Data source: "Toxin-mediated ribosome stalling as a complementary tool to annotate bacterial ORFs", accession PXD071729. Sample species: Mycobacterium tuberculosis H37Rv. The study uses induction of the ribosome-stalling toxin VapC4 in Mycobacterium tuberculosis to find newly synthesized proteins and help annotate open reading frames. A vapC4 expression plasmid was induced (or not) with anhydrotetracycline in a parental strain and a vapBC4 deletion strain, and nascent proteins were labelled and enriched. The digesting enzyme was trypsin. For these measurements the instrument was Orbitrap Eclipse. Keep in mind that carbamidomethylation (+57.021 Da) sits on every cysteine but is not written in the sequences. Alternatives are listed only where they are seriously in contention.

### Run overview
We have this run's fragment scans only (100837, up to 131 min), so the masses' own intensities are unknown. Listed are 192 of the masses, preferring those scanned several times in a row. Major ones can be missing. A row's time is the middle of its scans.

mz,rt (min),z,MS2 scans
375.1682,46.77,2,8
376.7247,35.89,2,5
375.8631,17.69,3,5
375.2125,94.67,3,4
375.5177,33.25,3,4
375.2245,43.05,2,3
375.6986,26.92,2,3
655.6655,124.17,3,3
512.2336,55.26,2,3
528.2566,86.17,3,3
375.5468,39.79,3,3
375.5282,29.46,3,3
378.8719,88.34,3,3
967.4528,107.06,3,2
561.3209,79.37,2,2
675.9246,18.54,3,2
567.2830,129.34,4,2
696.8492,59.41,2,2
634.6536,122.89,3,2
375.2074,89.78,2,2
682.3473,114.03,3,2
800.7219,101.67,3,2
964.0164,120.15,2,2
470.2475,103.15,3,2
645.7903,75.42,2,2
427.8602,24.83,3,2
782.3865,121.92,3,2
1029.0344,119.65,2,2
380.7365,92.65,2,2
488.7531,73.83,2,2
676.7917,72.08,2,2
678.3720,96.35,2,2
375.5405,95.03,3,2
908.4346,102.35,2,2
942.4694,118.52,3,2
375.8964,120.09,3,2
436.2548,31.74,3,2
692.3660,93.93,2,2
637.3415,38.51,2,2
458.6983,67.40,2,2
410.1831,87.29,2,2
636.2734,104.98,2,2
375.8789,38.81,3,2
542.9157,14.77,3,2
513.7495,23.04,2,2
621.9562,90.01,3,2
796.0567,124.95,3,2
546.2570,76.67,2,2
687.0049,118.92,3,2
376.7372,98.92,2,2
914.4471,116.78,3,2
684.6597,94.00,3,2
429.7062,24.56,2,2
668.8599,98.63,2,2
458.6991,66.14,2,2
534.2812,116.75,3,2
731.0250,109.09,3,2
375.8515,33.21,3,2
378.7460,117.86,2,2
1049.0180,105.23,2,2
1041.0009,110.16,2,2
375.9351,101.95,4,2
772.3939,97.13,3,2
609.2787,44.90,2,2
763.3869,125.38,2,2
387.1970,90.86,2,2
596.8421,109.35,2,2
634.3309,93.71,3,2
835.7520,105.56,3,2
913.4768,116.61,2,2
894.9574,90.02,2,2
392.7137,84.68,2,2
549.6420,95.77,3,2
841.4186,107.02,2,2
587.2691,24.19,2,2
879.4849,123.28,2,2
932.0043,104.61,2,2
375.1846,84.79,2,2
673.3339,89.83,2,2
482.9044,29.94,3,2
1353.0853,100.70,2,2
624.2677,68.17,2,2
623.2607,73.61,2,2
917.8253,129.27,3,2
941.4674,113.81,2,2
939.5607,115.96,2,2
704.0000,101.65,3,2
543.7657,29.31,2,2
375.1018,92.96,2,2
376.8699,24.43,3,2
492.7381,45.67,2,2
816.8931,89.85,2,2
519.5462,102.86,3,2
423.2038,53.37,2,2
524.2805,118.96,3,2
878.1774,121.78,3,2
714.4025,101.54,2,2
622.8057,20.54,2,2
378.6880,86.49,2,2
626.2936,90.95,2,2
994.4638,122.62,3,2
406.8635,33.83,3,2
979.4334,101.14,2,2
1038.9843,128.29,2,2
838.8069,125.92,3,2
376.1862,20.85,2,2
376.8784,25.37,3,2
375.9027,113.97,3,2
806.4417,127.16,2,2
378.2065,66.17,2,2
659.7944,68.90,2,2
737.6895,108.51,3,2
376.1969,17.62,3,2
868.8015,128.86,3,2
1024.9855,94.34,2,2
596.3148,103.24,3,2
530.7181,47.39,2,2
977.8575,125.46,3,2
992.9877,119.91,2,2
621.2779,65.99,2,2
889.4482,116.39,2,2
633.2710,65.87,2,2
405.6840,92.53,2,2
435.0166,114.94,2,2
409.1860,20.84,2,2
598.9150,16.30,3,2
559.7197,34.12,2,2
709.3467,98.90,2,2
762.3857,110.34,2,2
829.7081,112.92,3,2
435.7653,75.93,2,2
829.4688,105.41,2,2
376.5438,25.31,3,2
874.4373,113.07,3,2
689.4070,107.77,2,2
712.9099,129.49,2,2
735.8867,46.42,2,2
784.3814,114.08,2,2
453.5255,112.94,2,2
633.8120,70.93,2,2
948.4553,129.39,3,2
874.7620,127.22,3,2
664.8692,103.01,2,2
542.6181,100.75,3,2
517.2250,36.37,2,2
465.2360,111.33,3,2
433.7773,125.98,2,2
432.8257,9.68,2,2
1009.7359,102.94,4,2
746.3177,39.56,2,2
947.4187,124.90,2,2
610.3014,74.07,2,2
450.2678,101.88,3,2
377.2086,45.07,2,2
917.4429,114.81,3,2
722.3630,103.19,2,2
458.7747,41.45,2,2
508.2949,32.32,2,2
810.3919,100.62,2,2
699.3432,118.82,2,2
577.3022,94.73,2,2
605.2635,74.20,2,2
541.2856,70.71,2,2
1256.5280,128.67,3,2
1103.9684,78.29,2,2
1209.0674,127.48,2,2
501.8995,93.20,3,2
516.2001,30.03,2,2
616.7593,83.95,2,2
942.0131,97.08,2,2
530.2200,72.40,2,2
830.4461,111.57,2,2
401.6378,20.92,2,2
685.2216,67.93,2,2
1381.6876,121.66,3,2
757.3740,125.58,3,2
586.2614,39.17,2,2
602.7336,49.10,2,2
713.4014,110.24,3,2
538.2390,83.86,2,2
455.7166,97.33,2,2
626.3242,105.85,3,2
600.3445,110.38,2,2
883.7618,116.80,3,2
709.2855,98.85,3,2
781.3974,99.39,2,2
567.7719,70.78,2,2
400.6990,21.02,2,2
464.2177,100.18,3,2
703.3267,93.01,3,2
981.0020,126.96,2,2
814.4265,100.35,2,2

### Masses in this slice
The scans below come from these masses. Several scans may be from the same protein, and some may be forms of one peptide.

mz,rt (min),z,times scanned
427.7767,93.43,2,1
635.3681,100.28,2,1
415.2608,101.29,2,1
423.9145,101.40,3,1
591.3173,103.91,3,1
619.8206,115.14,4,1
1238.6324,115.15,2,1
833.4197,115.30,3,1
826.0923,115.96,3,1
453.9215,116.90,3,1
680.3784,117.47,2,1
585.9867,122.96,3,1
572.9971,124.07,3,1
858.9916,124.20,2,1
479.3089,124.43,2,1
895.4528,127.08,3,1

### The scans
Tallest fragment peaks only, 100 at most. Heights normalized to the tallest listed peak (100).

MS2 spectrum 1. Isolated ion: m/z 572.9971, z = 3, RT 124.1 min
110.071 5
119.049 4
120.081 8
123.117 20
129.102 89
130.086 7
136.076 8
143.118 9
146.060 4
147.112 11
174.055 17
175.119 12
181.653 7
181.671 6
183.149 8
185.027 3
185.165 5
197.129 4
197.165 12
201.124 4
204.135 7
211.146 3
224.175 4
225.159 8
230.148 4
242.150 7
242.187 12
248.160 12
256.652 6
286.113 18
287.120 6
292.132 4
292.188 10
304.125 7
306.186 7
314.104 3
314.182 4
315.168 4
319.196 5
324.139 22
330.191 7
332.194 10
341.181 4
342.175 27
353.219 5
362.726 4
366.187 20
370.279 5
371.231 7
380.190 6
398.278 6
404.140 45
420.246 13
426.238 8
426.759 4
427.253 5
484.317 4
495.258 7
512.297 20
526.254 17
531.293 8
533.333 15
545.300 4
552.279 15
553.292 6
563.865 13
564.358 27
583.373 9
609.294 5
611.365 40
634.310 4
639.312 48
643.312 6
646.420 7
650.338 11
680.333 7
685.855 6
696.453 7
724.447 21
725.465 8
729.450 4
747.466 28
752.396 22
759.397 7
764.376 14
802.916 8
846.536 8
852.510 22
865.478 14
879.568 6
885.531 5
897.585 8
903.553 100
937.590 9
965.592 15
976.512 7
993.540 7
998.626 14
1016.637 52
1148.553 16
Proposed peptide: VRQQVIQLLSGYQGK (0.99)
From: ATP-dependent Clp protease ATP-binding subunit ClpC1 (clpC1, P9WPC9)
Fragment annotation: b2-17^2+ 120.081; y1-18 129.102; y1-17 130.086; imm. Y 136.076; y1 147.112; y2 204.135; b4^2+ 256.652; b5^2+ 306.186; y3-18 314.182; y3-17 315.168; y3 332.194; b6^2+ 362.726; int(LLSG) 371.231; b7^2+ 426.759; y4 495.258; b4 512.297; y10-17^2+ 545.300; y5 552.279; a5 583.373; b5 611.365; y6 639.312; a6 696.453; b6 724.447; y7 752.396; b7 852.510; y8 865.478; b8 965.592; y9-17 976.512; y9 993.540
Likely interfering peptide: KLGVTILTATK [z=2] - b2 242.187; y2 248.160; y3 319.196; b4 398.278; y4 420.246; y5 533.333; y6 646.420; y7 747.466; y8 846.536; b9 897.585; y9 903.553; b10 998.626; y10 1016.637

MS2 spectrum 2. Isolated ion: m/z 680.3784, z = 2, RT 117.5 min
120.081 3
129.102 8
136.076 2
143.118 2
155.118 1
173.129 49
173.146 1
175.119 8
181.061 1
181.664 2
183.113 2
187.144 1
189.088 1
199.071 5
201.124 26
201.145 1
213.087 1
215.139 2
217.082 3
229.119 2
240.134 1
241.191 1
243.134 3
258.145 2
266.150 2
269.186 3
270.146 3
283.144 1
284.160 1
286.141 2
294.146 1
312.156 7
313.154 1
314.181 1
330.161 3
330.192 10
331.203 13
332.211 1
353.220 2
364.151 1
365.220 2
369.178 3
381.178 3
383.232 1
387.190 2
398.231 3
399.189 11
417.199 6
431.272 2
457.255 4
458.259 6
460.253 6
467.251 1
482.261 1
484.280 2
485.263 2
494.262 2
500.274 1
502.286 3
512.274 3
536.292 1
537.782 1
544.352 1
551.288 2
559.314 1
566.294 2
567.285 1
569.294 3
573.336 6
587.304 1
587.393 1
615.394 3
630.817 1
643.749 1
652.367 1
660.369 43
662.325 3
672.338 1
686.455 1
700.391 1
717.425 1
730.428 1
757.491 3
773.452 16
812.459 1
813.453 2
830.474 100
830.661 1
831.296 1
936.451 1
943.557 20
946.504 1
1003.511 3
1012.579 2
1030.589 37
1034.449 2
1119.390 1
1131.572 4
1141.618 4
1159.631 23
Proposed peptide: SLESLGISLEGVR (0.99)
From: ATP-dependent Clp protease ATP-binding subunit ClpC1 (clpC1, P9WPC9)
Fragment annotation: a2 173.129; y1 175.119; b2-18 183.113; int(ES-28) 189.088; int(ES-18) 199.071; b2 201.124; int(LE-28) 215.139; int(ES) 217.082; int(SLG-18) 240.134; int(LE) 243.134; int(SLG) 258.145; int(EGV) 286.141; b3-18 312.156; y3-17 314.181; int(ESLG) 387.190; b4-18 399.189; b4 417.199; y4 460.253; b5-18 512.274; b6-18 569.294; y5 573.336; b6 587.304; y6 660.369; b7 700.391; y7 773.452; y8-18 812.459; y8-17 813.453; y8 830.474; y9 943.557; y10-18 1012.579; y10 1030.589; y11-18 1141.618; y11 1159.631

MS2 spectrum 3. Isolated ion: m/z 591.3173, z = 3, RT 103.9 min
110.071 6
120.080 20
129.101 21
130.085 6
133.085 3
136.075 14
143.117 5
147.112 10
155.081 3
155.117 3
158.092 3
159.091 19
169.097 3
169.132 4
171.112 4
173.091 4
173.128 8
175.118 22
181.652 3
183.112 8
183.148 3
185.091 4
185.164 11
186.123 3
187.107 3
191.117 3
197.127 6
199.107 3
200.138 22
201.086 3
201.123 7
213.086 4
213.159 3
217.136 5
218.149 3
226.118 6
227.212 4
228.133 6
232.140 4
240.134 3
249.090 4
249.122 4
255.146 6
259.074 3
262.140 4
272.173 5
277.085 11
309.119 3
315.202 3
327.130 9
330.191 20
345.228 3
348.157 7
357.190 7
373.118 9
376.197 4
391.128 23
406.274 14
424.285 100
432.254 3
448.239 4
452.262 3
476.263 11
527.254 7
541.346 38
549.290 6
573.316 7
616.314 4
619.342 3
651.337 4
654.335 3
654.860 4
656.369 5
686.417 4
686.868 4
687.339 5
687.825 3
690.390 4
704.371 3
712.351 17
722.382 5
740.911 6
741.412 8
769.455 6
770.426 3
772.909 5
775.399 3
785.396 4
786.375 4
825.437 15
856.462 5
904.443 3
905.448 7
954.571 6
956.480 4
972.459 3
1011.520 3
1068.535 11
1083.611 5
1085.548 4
Proposed peptide: NLTAAAM[Oxidation]EGKLDPVIGR (0.99)
From: ATP-dependent Clp protease ATP-binding subunit ClpC1 (clpC1, P9WPC9)
Fragment annotation: y1-17 158.092; y1 175.118; a2 200.138; b2 228.133; y2 232.140; y3 345.228; y5 541.346; y12^2+ 651.337; y6 656.369; y13^2+ 686.868; y14^2+ 722.382; y15-64^2+ 740.911; y15-64^2+ 13C 741.412; y7 769.455; y15^2+ 772.909; y9 954.571; y10 1083.611

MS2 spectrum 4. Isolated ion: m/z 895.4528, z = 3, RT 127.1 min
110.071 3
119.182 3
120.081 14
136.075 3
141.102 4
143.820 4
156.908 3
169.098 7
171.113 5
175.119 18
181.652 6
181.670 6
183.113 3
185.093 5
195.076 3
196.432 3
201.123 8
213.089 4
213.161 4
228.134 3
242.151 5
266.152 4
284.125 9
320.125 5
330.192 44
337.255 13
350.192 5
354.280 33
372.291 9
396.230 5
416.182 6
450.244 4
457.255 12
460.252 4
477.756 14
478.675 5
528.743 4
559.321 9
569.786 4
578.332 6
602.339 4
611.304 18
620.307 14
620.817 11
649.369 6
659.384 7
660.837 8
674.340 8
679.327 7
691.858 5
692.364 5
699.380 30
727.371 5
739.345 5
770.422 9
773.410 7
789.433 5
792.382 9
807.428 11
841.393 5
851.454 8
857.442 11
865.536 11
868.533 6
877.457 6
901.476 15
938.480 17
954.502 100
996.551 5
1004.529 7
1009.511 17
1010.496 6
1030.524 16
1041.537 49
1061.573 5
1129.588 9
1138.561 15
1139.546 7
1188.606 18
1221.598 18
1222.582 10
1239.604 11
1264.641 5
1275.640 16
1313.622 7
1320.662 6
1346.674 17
Proposed peptide: EVVHLATGMAETVASFSPSAPAAAVDR (0.99)
From: Possible conserved transmembrane protein (Rv0200, O53651)
Fragment annotation: imm. H 110.071; imm. F 120.081; int(AP-28) 141.102; int(AP) 169.098; int(VA) 171.113; y1 175.119; int(SP) 185.093; a2 201.123; int(AAV) 242.151; y5^2+ 266.152; y7^2+ 350.192; y4 460.252; y10^2+ 477.756; b11^2+ 569.786; b5 578.332; b12-18^2+ 611.304; b12^2+ 620.307; b6 649.369; b13-18^2+ 660.837; y7 699.380; y8 770.422; b8-18 789.433; y9 857.442; b9 938.480; y10 954.502; b10 1009.511; y11 1041.537; b11 1138.561; y12 1188.606; b12-18 1221.598; b12 1239.604; y13 1275.640; b13-18 1320.662; y14 1346.674

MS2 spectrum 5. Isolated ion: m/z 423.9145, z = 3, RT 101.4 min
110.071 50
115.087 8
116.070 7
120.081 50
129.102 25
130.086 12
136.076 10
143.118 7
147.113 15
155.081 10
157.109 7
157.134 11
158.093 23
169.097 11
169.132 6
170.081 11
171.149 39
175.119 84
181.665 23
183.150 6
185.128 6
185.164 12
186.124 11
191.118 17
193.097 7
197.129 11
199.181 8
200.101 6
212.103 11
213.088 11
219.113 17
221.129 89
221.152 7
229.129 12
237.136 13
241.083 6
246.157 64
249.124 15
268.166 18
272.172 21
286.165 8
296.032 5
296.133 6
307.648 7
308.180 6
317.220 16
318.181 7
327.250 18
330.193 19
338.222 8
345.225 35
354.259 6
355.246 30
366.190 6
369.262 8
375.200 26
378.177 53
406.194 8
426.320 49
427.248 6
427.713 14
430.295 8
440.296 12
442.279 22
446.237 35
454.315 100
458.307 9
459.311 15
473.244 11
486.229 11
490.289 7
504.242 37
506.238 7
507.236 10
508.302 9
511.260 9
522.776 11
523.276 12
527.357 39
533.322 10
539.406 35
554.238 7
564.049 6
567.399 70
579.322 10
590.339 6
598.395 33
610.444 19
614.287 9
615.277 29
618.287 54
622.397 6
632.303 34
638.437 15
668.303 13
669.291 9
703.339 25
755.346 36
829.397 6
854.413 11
Proposed peptide: RVVVLAQEEAR (0.99)
From: ATP-dependent Clp protease ATP-binding subunit ClpC1 (clpC1, P9WPC9)
Fragment annotation: b2-17^2+ 120.081; y1-18 157.109; y1-17 158.093; y1 175.119; y2-17 229.129; y2 246.157; y5-18^2+ 307.648; a3 327.250; b3-17 338.222; b3 355.246; y3 375.200; a4 426.320; b4 454.315; y4-18 486.229; y4 504.242; a5 539.406; b5 567.399; a6 610.444; y5-18 614.287; y5-17 615.277; y5 632.303; b6 638.437; y6 703.339

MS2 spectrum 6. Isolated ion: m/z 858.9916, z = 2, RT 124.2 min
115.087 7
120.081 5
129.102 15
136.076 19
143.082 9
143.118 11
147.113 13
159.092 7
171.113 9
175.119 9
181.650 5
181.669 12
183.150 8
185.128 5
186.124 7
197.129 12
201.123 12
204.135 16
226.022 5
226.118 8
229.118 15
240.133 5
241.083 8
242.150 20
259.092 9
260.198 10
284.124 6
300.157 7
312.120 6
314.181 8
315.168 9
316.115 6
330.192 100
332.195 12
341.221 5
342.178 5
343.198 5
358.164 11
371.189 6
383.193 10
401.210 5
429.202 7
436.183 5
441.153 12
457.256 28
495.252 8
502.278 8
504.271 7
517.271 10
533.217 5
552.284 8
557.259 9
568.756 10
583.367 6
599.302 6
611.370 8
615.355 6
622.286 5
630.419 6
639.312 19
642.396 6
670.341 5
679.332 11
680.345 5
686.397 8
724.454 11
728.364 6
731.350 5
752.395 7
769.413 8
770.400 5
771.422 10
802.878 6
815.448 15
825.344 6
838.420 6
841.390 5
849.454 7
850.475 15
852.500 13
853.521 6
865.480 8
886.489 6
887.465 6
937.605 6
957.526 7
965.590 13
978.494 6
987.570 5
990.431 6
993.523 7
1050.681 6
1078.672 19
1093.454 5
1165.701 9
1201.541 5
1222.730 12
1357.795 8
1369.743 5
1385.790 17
The same neutral mass as scan 1, in a different charge state and at about the same time. Shared peaks include that scan's y2, y3, y4, y5, y6, y7, y8 and y9.
Proposed peptide: VRQQVIQLLSGYQGK (0.99)
From: ATP-dependent Clp protease ATP-binding subunit ClpC1 (clpC1, P9WPC9)
Fragment annotation: y1-18 129.102; imm. Y 136.076; y1 147.113; y2-18 186.124; y2 204.135; y3-18 314.181; y3-17 315.168; y3 332.195; int(QVI) 341.221; int(SGYQ) 436.183; y4 495.252; y5 552.284; b10^2+ 583.367; b5 611.370; y6-17 622.286; y6 639.312; b6 724.454; y7 752.395; p-17^2+ 850.475; b7 852.500; y8 865.480; b8 965.590; y9 993.523; a9 1050.681; b9 1078.672; b10 1165.701; b11 1222.730; a12 1357.795; b12 1385.790

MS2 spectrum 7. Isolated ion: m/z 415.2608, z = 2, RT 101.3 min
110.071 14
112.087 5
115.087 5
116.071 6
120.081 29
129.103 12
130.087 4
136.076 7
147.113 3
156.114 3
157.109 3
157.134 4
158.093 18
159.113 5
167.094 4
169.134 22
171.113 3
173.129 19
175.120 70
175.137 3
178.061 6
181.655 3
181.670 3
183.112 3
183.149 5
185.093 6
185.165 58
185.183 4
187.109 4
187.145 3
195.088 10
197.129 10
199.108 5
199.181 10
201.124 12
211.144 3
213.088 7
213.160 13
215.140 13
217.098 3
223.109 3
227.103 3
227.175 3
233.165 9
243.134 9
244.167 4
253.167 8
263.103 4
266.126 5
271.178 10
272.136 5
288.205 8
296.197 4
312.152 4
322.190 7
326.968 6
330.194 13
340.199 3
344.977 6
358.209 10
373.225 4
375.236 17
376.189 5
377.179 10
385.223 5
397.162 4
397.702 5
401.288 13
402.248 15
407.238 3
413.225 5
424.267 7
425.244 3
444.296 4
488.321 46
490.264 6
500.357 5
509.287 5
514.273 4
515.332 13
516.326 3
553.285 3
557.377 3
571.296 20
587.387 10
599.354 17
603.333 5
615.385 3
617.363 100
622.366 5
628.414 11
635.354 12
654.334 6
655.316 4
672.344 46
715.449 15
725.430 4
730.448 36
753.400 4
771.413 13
Proposed peptide: VLELSLR (0.99)
From: ATP-dependent Clp protease ATP-binding subunit ClpC1 (clpC1, P9WPC9)
Fragment annotation: imm. R-17 112.087; y1-18 157.109; y1-17 158.093; y1 175.120; a2 185.165; b2 213.160; y2-17 271.178; y2 288.205; y3-17 358.209; y3 375.236; y4 488.321; y5-18 599.354; y5 617.363; y6 730.448
Likely interfering peptide: LRPGPTMISDR [z=3] - y3 377.179; b4 424.267; y4 490.264; b6 622.366

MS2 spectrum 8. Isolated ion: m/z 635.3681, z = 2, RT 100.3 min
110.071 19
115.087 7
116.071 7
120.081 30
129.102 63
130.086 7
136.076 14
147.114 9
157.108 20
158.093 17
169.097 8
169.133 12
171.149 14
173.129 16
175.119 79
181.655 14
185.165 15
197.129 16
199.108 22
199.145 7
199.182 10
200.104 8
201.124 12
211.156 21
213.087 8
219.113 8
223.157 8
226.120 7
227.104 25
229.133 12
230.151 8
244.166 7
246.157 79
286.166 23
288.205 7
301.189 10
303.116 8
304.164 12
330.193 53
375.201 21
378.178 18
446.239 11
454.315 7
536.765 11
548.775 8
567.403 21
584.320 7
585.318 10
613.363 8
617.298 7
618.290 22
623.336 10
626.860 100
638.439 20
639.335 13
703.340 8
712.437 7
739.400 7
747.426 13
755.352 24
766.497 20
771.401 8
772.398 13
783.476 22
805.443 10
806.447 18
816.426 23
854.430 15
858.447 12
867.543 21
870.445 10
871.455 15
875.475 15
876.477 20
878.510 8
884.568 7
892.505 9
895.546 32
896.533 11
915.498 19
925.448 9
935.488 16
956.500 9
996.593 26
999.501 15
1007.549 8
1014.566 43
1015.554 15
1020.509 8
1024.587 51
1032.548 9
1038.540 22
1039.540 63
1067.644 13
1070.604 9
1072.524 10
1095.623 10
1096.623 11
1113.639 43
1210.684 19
The same neutral mass as scan 5, in a different charge state. The peaks in common include scan 5's b4, b5, b6, y1, y2, y3 and y6.
Proposed peptide: RVVVLAQEEAR (0.99)
From: ATP-dependent Clp protease ATP-binding subunit ClpC1 (clpC1, P9WPC9)
Fragment annotation: y1-18 157.108; y1-17 158.093; y1 175.119; y2-17 229.133; y2 246.157; y3 375.201; b4 454.315; b5 567.403; p-17^2+ 626.860; b6 638.439; y6 703.340; b7 766.497; y7 816.426; a8 867.543; b8-17 878.510; b8 895.546; y8 915.498; a9 996.593; b9-17 1007.549; y9 1014.566; b9 1024.587; b10 1095.623; y10-17 1096.623; y10 1113.639
Likely interfering peptide: VVFAVHGDAAER [z=2] - b2 199.145; y2 304.164; y4 446.239; y6 618.290; y7 755.352; y9 925.448; y10 1072.524

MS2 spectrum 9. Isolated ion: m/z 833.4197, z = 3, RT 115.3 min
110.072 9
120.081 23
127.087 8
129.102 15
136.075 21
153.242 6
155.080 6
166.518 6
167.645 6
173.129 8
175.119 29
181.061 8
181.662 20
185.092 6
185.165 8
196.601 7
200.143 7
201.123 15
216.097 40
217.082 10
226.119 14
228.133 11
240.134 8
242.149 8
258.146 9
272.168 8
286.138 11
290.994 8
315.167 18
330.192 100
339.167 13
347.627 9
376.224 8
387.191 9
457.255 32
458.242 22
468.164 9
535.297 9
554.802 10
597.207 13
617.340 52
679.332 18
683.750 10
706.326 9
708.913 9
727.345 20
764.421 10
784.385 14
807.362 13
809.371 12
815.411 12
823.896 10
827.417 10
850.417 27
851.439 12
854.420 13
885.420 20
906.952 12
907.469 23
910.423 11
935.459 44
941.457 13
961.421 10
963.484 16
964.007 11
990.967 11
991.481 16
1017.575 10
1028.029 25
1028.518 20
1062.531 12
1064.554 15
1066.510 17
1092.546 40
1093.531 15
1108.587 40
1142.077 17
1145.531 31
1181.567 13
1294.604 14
Proposed peptide: none found

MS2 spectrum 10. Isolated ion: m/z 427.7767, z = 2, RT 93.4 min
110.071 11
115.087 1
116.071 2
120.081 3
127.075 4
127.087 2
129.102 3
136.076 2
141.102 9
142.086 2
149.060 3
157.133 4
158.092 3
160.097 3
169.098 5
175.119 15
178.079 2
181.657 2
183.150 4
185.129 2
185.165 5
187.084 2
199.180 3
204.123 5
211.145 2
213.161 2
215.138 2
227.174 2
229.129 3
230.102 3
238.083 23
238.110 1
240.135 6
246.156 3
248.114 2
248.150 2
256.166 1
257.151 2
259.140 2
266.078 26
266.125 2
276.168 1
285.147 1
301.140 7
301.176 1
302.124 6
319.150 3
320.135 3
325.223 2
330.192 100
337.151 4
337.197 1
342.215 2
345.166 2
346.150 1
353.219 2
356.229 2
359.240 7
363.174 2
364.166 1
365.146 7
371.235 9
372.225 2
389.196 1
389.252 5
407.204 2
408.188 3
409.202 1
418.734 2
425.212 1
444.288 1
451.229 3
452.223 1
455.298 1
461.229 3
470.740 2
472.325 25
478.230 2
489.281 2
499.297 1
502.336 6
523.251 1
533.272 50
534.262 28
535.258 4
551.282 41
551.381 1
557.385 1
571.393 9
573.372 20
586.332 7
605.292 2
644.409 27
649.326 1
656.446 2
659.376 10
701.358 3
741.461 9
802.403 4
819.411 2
Proposed peptide: LPAAIITR (0.99)
From: Chorismate pyruvate-lyase (Rv2949c, P9WIC5)
Fragment annotation: y1-17 158.092; y1 175.119; a2 183.150; b2 211.145; y2-17 259.140; y2 276.168; a4 325.223; b4 353.219; y7^2+ 371.235; y3-17 372.225; y3 389.252; y4 502.336; y5 573.372; y6 644.409; y7 741.461

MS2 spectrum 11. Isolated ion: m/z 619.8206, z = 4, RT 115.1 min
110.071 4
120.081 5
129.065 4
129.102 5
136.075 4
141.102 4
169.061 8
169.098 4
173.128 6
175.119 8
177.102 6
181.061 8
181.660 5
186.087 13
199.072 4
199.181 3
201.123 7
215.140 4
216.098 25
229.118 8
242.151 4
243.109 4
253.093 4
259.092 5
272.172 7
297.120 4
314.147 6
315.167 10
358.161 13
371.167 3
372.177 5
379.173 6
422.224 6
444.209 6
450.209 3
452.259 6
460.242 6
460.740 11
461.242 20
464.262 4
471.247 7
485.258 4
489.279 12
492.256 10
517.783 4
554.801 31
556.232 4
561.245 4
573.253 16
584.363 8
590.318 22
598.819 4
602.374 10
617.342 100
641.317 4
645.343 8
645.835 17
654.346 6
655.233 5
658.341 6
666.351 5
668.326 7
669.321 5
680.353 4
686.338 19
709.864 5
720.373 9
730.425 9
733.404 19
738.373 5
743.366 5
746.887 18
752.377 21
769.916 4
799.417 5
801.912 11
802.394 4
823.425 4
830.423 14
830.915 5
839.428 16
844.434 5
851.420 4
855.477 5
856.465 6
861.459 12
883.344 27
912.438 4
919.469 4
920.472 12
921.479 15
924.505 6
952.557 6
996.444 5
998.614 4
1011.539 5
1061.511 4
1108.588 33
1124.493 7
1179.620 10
Proposed peptide: SQVEEIIGQGQQAPSGHIPFTPR (0.99)
From: ATP-dependent Clp protease ATP-binding subunit ClpC1 (clpC1, P9WPC9)
Fragment annotation: imm. H 110.071; imm. F 120.081; int(AP-28) 141.102; int(AP) 169.098; y1 175.119; int(GQ) 186.087; b2-17 199.072; int(VE-28) 201.123; b2 216.098; int(VE) 229.118; int(GQG) 243.109; int(EE) 259.092; y2 272.172; int(QGQ) 314.147; b3 315.167; int(VEE) 358.161; int(GQGQ) 371.167; int(EEI) 372.177; int(PSGH) 379.173; b4 444.209; int(VEEI) 471.247; int(EEII) 485.258; int(PSGHI) 492.256; y10^2+ 554.801; b5 573.253; y11^2+ 590.318; y5 617.342; y12-18^2+ 645.343; y12-17^2+ 645.835; y12^2+ 654.346; a6 658.341; b6-18 668.326; b6 686.338; y13-17^2+ 709.864; y6 730.425; y14-17^2+ 738.373; y14^2+ 746.887; b7 799.417; y15-18^2+ 801.912; y16-18^2+ 830.423; y16-17^2+ 830.915; y16^2+ 839.428; y8 924.505; y9 1011.539; y10 1108.588; y11 1179.620

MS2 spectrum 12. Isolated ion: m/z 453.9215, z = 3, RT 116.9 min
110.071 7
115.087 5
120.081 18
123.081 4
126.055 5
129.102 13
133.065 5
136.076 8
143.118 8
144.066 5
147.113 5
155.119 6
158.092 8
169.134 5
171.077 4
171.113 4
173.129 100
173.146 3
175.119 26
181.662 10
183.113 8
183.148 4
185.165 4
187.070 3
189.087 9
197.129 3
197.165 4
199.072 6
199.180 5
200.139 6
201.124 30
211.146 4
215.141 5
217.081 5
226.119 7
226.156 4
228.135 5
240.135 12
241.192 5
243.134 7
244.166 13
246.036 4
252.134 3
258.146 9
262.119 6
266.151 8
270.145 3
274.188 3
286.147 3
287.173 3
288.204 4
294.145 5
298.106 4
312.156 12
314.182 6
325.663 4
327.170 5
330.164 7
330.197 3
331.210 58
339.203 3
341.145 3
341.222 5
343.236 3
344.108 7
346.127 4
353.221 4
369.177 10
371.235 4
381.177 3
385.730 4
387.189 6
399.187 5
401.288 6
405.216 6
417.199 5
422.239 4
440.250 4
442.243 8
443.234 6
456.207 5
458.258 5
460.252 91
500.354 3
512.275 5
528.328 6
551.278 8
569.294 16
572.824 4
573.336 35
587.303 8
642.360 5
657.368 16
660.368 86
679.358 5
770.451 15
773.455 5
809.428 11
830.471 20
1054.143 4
The same neutral mass as scan 2, in a different charge state. Shared peaks include scan 2's b4, b6, y1, y4, y5, y6, y7 and y8.
Proposed peptide: SLESLGISLEGVR (0.99)
From: ATP-dependent Clp protease ATP-binding subunit ClpC1 (clpC1, P9WPC9)
Fragment annotation: int(LG-28) 143.118; y1-17 158.092; int(LG) 171.113; a2 173.129; y1 175.119; b2-18 183.113; int(EG) 187.070; int(ES-28) 189.087; int(ES-18) 199.072; b2 201.124; int(LE-28) 215.141; int(ES) 217.081; int(SLG-18) 240.135; int(LE) 243.134; int(SLG) 258.146; y2 274.188; y5^2+ 287.173; b3-18 312.156; y3-17 314.182; b3 330.164; y3 331.210; int(ESLG) 387.189; b4-18 399.187; b4 417.199; y4-18 442.243; y4 460.252; b5-18 512.275; b6-18 569.294; y5 573.336; b6 587.303; y6-18 642.360; y6 660.368; y7 773.455; y8 830.471

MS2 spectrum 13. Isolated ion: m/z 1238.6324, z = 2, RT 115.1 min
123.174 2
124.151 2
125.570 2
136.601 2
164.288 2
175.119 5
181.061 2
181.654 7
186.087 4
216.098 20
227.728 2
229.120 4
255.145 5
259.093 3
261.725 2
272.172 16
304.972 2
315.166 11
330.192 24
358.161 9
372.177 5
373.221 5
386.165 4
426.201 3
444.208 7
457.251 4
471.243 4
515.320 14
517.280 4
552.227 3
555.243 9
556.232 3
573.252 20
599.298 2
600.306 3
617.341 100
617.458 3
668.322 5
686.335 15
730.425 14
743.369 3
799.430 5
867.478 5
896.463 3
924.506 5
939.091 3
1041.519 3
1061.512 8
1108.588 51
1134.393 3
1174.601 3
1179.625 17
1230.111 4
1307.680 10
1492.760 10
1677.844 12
Same neutral mass as scan 11, in a different charge state and at about the same time. Recurring here: that scan's b6, y1, y2, y5, y6, y8, y10 and y11.
Proposed peptide: SQVEEIIGQGQQAPSGHIPFTPR (0.99)
From: ATP-dependent Clp protease ATP-binding subunit ClpC1 (clpC1, P9WPC9)
Fragment annotation: y1 175.119; int(GQ) 186.087; b2 216.098; int(VE) 229.120; y2-17 255.145; int(EE) 259.093; y2 272.172; b3 315.166; int(VEE) 358.161; int(EEI) 372.177; y3 373.221; b4-18 426.201; b4 444.208; int(VEEI) 471.243; b5-18 555.243; b5 573.252; y5-17 600.306; y5 617.341; b6-18 668.322; b6 686.335; y6 730.425; y7 867.478; y8 924.506; b10 1041.519; y10 1108.588; y11 1179.625; p-17^2+ 1230.111; y12 1307.680; y14 1492.760; y16 1677.844

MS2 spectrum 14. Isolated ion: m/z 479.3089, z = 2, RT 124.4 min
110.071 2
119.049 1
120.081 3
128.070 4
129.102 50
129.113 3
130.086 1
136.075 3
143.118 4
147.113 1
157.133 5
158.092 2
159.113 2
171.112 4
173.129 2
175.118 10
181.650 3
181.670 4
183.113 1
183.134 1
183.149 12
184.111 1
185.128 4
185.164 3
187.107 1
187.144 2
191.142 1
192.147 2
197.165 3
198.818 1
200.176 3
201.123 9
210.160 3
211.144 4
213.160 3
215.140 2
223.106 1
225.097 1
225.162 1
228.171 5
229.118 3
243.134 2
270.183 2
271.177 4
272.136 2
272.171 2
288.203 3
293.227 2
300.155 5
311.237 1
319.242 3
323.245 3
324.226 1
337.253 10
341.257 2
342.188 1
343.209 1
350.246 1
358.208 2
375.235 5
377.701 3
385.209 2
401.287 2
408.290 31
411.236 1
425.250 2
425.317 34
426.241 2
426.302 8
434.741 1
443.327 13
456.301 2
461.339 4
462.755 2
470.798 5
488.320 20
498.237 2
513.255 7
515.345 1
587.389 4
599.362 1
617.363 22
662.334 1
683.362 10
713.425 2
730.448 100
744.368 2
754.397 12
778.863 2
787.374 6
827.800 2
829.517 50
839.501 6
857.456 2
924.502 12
Compared with scan 7, this peptide measures about 128.10 Da heavier. The peaks in common include scan 7's y1, y2, y3, y4, y5 and y6. Moved by the same mass: that scan's b2 to 341.257 (b3 here).
Proposed peptide: KVLELSLR (0.99)
From: ATP-dependent Clp protease ATP-binding subunit ClpC1 (clpC1, P9WPC9)
Fragment annotation: imm. R 129.113; y1-17 158.092; int(LS-28) 173.129; y1 175.118; int(LS-18) 183.113; int(VL-28) 185.164; a2 200.176; int(LS) 201.123; b2-18 210.160; b2-17 211.144; int(VL) 213.160; int(LE-28) 215.140; b2 228.171; int(LE) 243.134; y2-17 271.177; y2 288.203; b3-18 323.245; b3-17 324.226; b3 341.257; y3-17 358.208; y3 375.235; p-17^2+ 470.798; y4 488.320; y5 617.363; y6-17 713.425; y6 730.448; y7 829.517

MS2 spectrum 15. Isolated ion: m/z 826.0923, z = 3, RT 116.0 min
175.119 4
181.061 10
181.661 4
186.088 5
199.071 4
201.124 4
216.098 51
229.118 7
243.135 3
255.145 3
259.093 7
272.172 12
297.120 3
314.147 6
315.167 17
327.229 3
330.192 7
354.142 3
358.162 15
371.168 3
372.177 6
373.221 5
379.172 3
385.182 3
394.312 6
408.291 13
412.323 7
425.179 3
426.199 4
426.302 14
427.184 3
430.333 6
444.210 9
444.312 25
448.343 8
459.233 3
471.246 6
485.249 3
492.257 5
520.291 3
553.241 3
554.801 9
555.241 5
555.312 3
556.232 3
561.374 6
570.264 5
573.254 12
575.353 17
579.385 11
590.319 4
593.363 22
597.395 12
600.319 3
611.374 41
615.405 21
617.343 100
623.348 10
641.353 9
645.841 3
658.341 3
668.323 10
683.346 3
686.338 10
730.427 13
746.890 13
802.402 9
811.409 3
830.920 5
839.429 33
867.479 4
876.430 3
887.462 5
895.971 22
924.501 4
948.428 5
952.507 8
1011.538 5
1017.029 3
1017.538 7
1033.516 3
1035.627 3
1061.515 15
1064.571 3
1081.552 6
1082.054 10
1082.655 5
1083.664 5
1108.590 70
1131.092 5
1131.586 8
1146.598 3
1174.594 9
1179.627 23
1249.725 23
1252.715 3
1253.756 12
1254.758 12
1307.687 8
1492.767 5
Same neutral mass as scan 11, at another charge. Shared peaks include that scan's y8, y9, y10, y10^2+, y11, y11^2+, y14^2+ and y16^2+.
Proposed peptide: SQVEEIIGQGQQAPSGHIPFTPR (0.99)
From: ATP-dependent Clp protease ATP-binding subunit ClpC1 (clpC1, P9WPC9)
Fragment annotation: y1 175.119; int(GQ) 186.088; b2-17 199.071; int(VE-28) 201.124; b2 216.098; int(VE) 229.118; int(EI) 243.135; y2-17 255.145; int(EE) 259.093; y2 272.172; int(QGQ) 314.147; b3 315.167; int(VEE) 358.162; int(GQGQ) 371.168; int(EEI) 372.177; y3 373.221; int(PSGH) 379.172; int(GQQA) 385.182; b4-18 426.199; b4-17 427.184; b4 444.210; int(VEEI) 471.246; int(PSGHI) 492.257; y4 520.291; y10^2+ 554.801; b5-18 555.241; b5-17 556.232; b5 573.254; y11^2+ 590.319; y5-17 600.319; y5 617.343; y12-17^2+ 645.841; a6 658.341; b6-18 668.323; b6 686.338; y6 730.427; y14^2+ 746.890; y15-17^2+ 802.402; y16-17^2+ 830.920; y16^2+ 839.429; y7 867.479; y17-17^2+ 887.462; y17^2+ 895.971; y8 924.501; y18^2+ 952.507; y9 1011.538; y19^2+ 1017.029; y19^2+ 13C 1017.538; y20^2+ 1081.552; y20^2+ 13C 1082.054; y10 1108.590; y21^2+ 1131.092; y21^2+ 13C 1131.586; y11 1179.627; y12 1307.687; y14 1492.767

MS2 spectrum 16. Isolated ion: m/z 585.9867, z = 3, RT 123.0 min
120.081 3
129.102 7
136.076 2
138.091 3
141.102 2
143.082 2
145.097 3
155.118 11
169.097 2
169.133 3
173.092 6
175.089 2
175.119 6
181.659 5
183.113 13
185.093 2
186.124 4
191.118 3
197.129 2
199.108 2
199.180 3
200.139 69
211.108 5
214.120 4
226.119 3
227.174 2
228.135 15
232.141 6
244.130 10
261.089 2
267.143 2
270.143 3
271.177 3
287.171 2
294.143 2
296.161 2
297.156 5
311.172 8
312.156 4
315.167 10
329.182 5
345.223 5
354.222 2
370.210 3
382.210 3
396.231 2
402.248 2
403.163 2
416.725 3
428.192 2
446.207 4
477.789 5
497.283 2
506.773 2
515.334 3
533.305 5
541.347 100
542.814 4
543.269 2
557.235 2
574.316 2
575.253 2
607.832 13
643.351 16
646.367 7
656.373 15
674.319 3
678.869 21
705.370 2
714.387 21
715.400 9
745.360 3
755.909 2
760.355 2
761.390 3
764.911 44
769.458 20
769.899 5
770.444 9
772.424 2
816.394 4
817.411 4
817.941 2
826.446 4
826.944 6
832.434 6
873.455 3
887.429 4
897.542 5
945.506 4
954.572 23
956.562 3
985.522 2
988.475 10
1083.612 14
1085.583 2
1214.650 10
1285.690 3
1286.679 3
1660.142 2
Relative to scan 3, the neutral mass is about 15.99 Da lighter. Recurring here: scan 3's y1, y2, y3, y5, y6, y7, y9 and y10. Moved by the same mass, divided by the ion's charge: scan 3's y12^2+ to 643.351, y13^2+ to 678.869, y14^2+ to 714.387, y15^2+ to 764.911.
Proposed peptide: NLTAAAMEGKLDPVIGR (0.99)
From: ATP-dependent Clp protease ATP-binding subunit ClpC1 (clpC1, P9WPC9)
Fragment annotation: int(AA) 143.082; int(TA-28) 145.097; int(PV-28) 169.133; int(TA) 173.092; y1 175.119; int(GK) 186.124; int(PV) 197.129; a2 200.139; b2-17 211.108; int(AAA) 214.120; int(TAA-18) 226.119; b2 228.135; y2 232.141; int(TAA) 244.130; int(ME) 261.089; y5^2+ 271.177; int(EGK-18) 297.156; b3-18 311.172; b3-17 312.156; int(EGK) 315.167; b3 329.182; y3 345.223; b4-18 382.210; int(AAME) 403.163; int(MEGK) 446.207; y9^2+ 477.789; y10-18^2+ 533.305; y5 541.347; y11^2+ 607.832; y12^2+ 643.351; y6 656.373; y13^2+ 678.869; y14^2+ 714.387; y15-18^2+ 755.909; y15^2+ 764.911; y7 769.458; y8 897.542; y9 954.572; y10 1083.612; y11 1214.650; y12 1285.690

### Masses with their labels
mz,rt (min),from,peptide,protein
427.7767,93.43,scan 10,LPAAIITR,Rv2949c
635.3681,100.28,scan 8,RVVVLAQEEAR,clpC1
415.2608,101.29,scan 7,VLELSLR,clpC1
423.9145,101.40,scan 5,RVVVLAQEEAR,clpC1
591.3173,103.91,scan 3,NLTAAAM[Oxidation]EGKLDPVIGR,clpC1
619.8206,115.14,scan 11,SQVEEIIGQGQQAPSGHIPFTPR,clpC1
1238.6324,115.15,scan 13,SQVEEIIGQGQQAPSGHIPFTPR,clpC1
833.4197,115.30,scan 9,unknown,-
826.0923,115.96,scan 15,SQVEEIIGQGQQAPSGHIPFTPR,clpC1
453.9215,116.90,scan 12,SLESLGISLEGVR,clpC1
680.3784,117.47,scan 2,SLESLGISLEGVR,clpC1
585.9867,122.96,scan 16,NLTAAAMEGKLDPVIGR,clpC1
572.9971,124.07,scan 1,VRQQVIQLLSGYQGK,clpC1
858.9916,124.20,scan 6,VRQQVIQLLSGYQGK,clpC1
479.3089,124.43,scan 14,KVLELSLR,clpC1
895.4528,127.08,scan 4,EVVHLATGMAETVASFSPSAPAAAVDR,Possible conserved transmembrane protein (O53651)

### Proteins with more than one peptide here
- Scans 1, 2, 3, 5, 6, 7, 8, 11, 12, 13, 14, 15 and 16: 7 peptides of ATP-dependent Clp protease ATP-binding subunit ClpC1 (clpC1, P9WPC9). These scans cover residues 11-21, 48-83, 86-93, 134-148 and 177-193 of its 848 residues.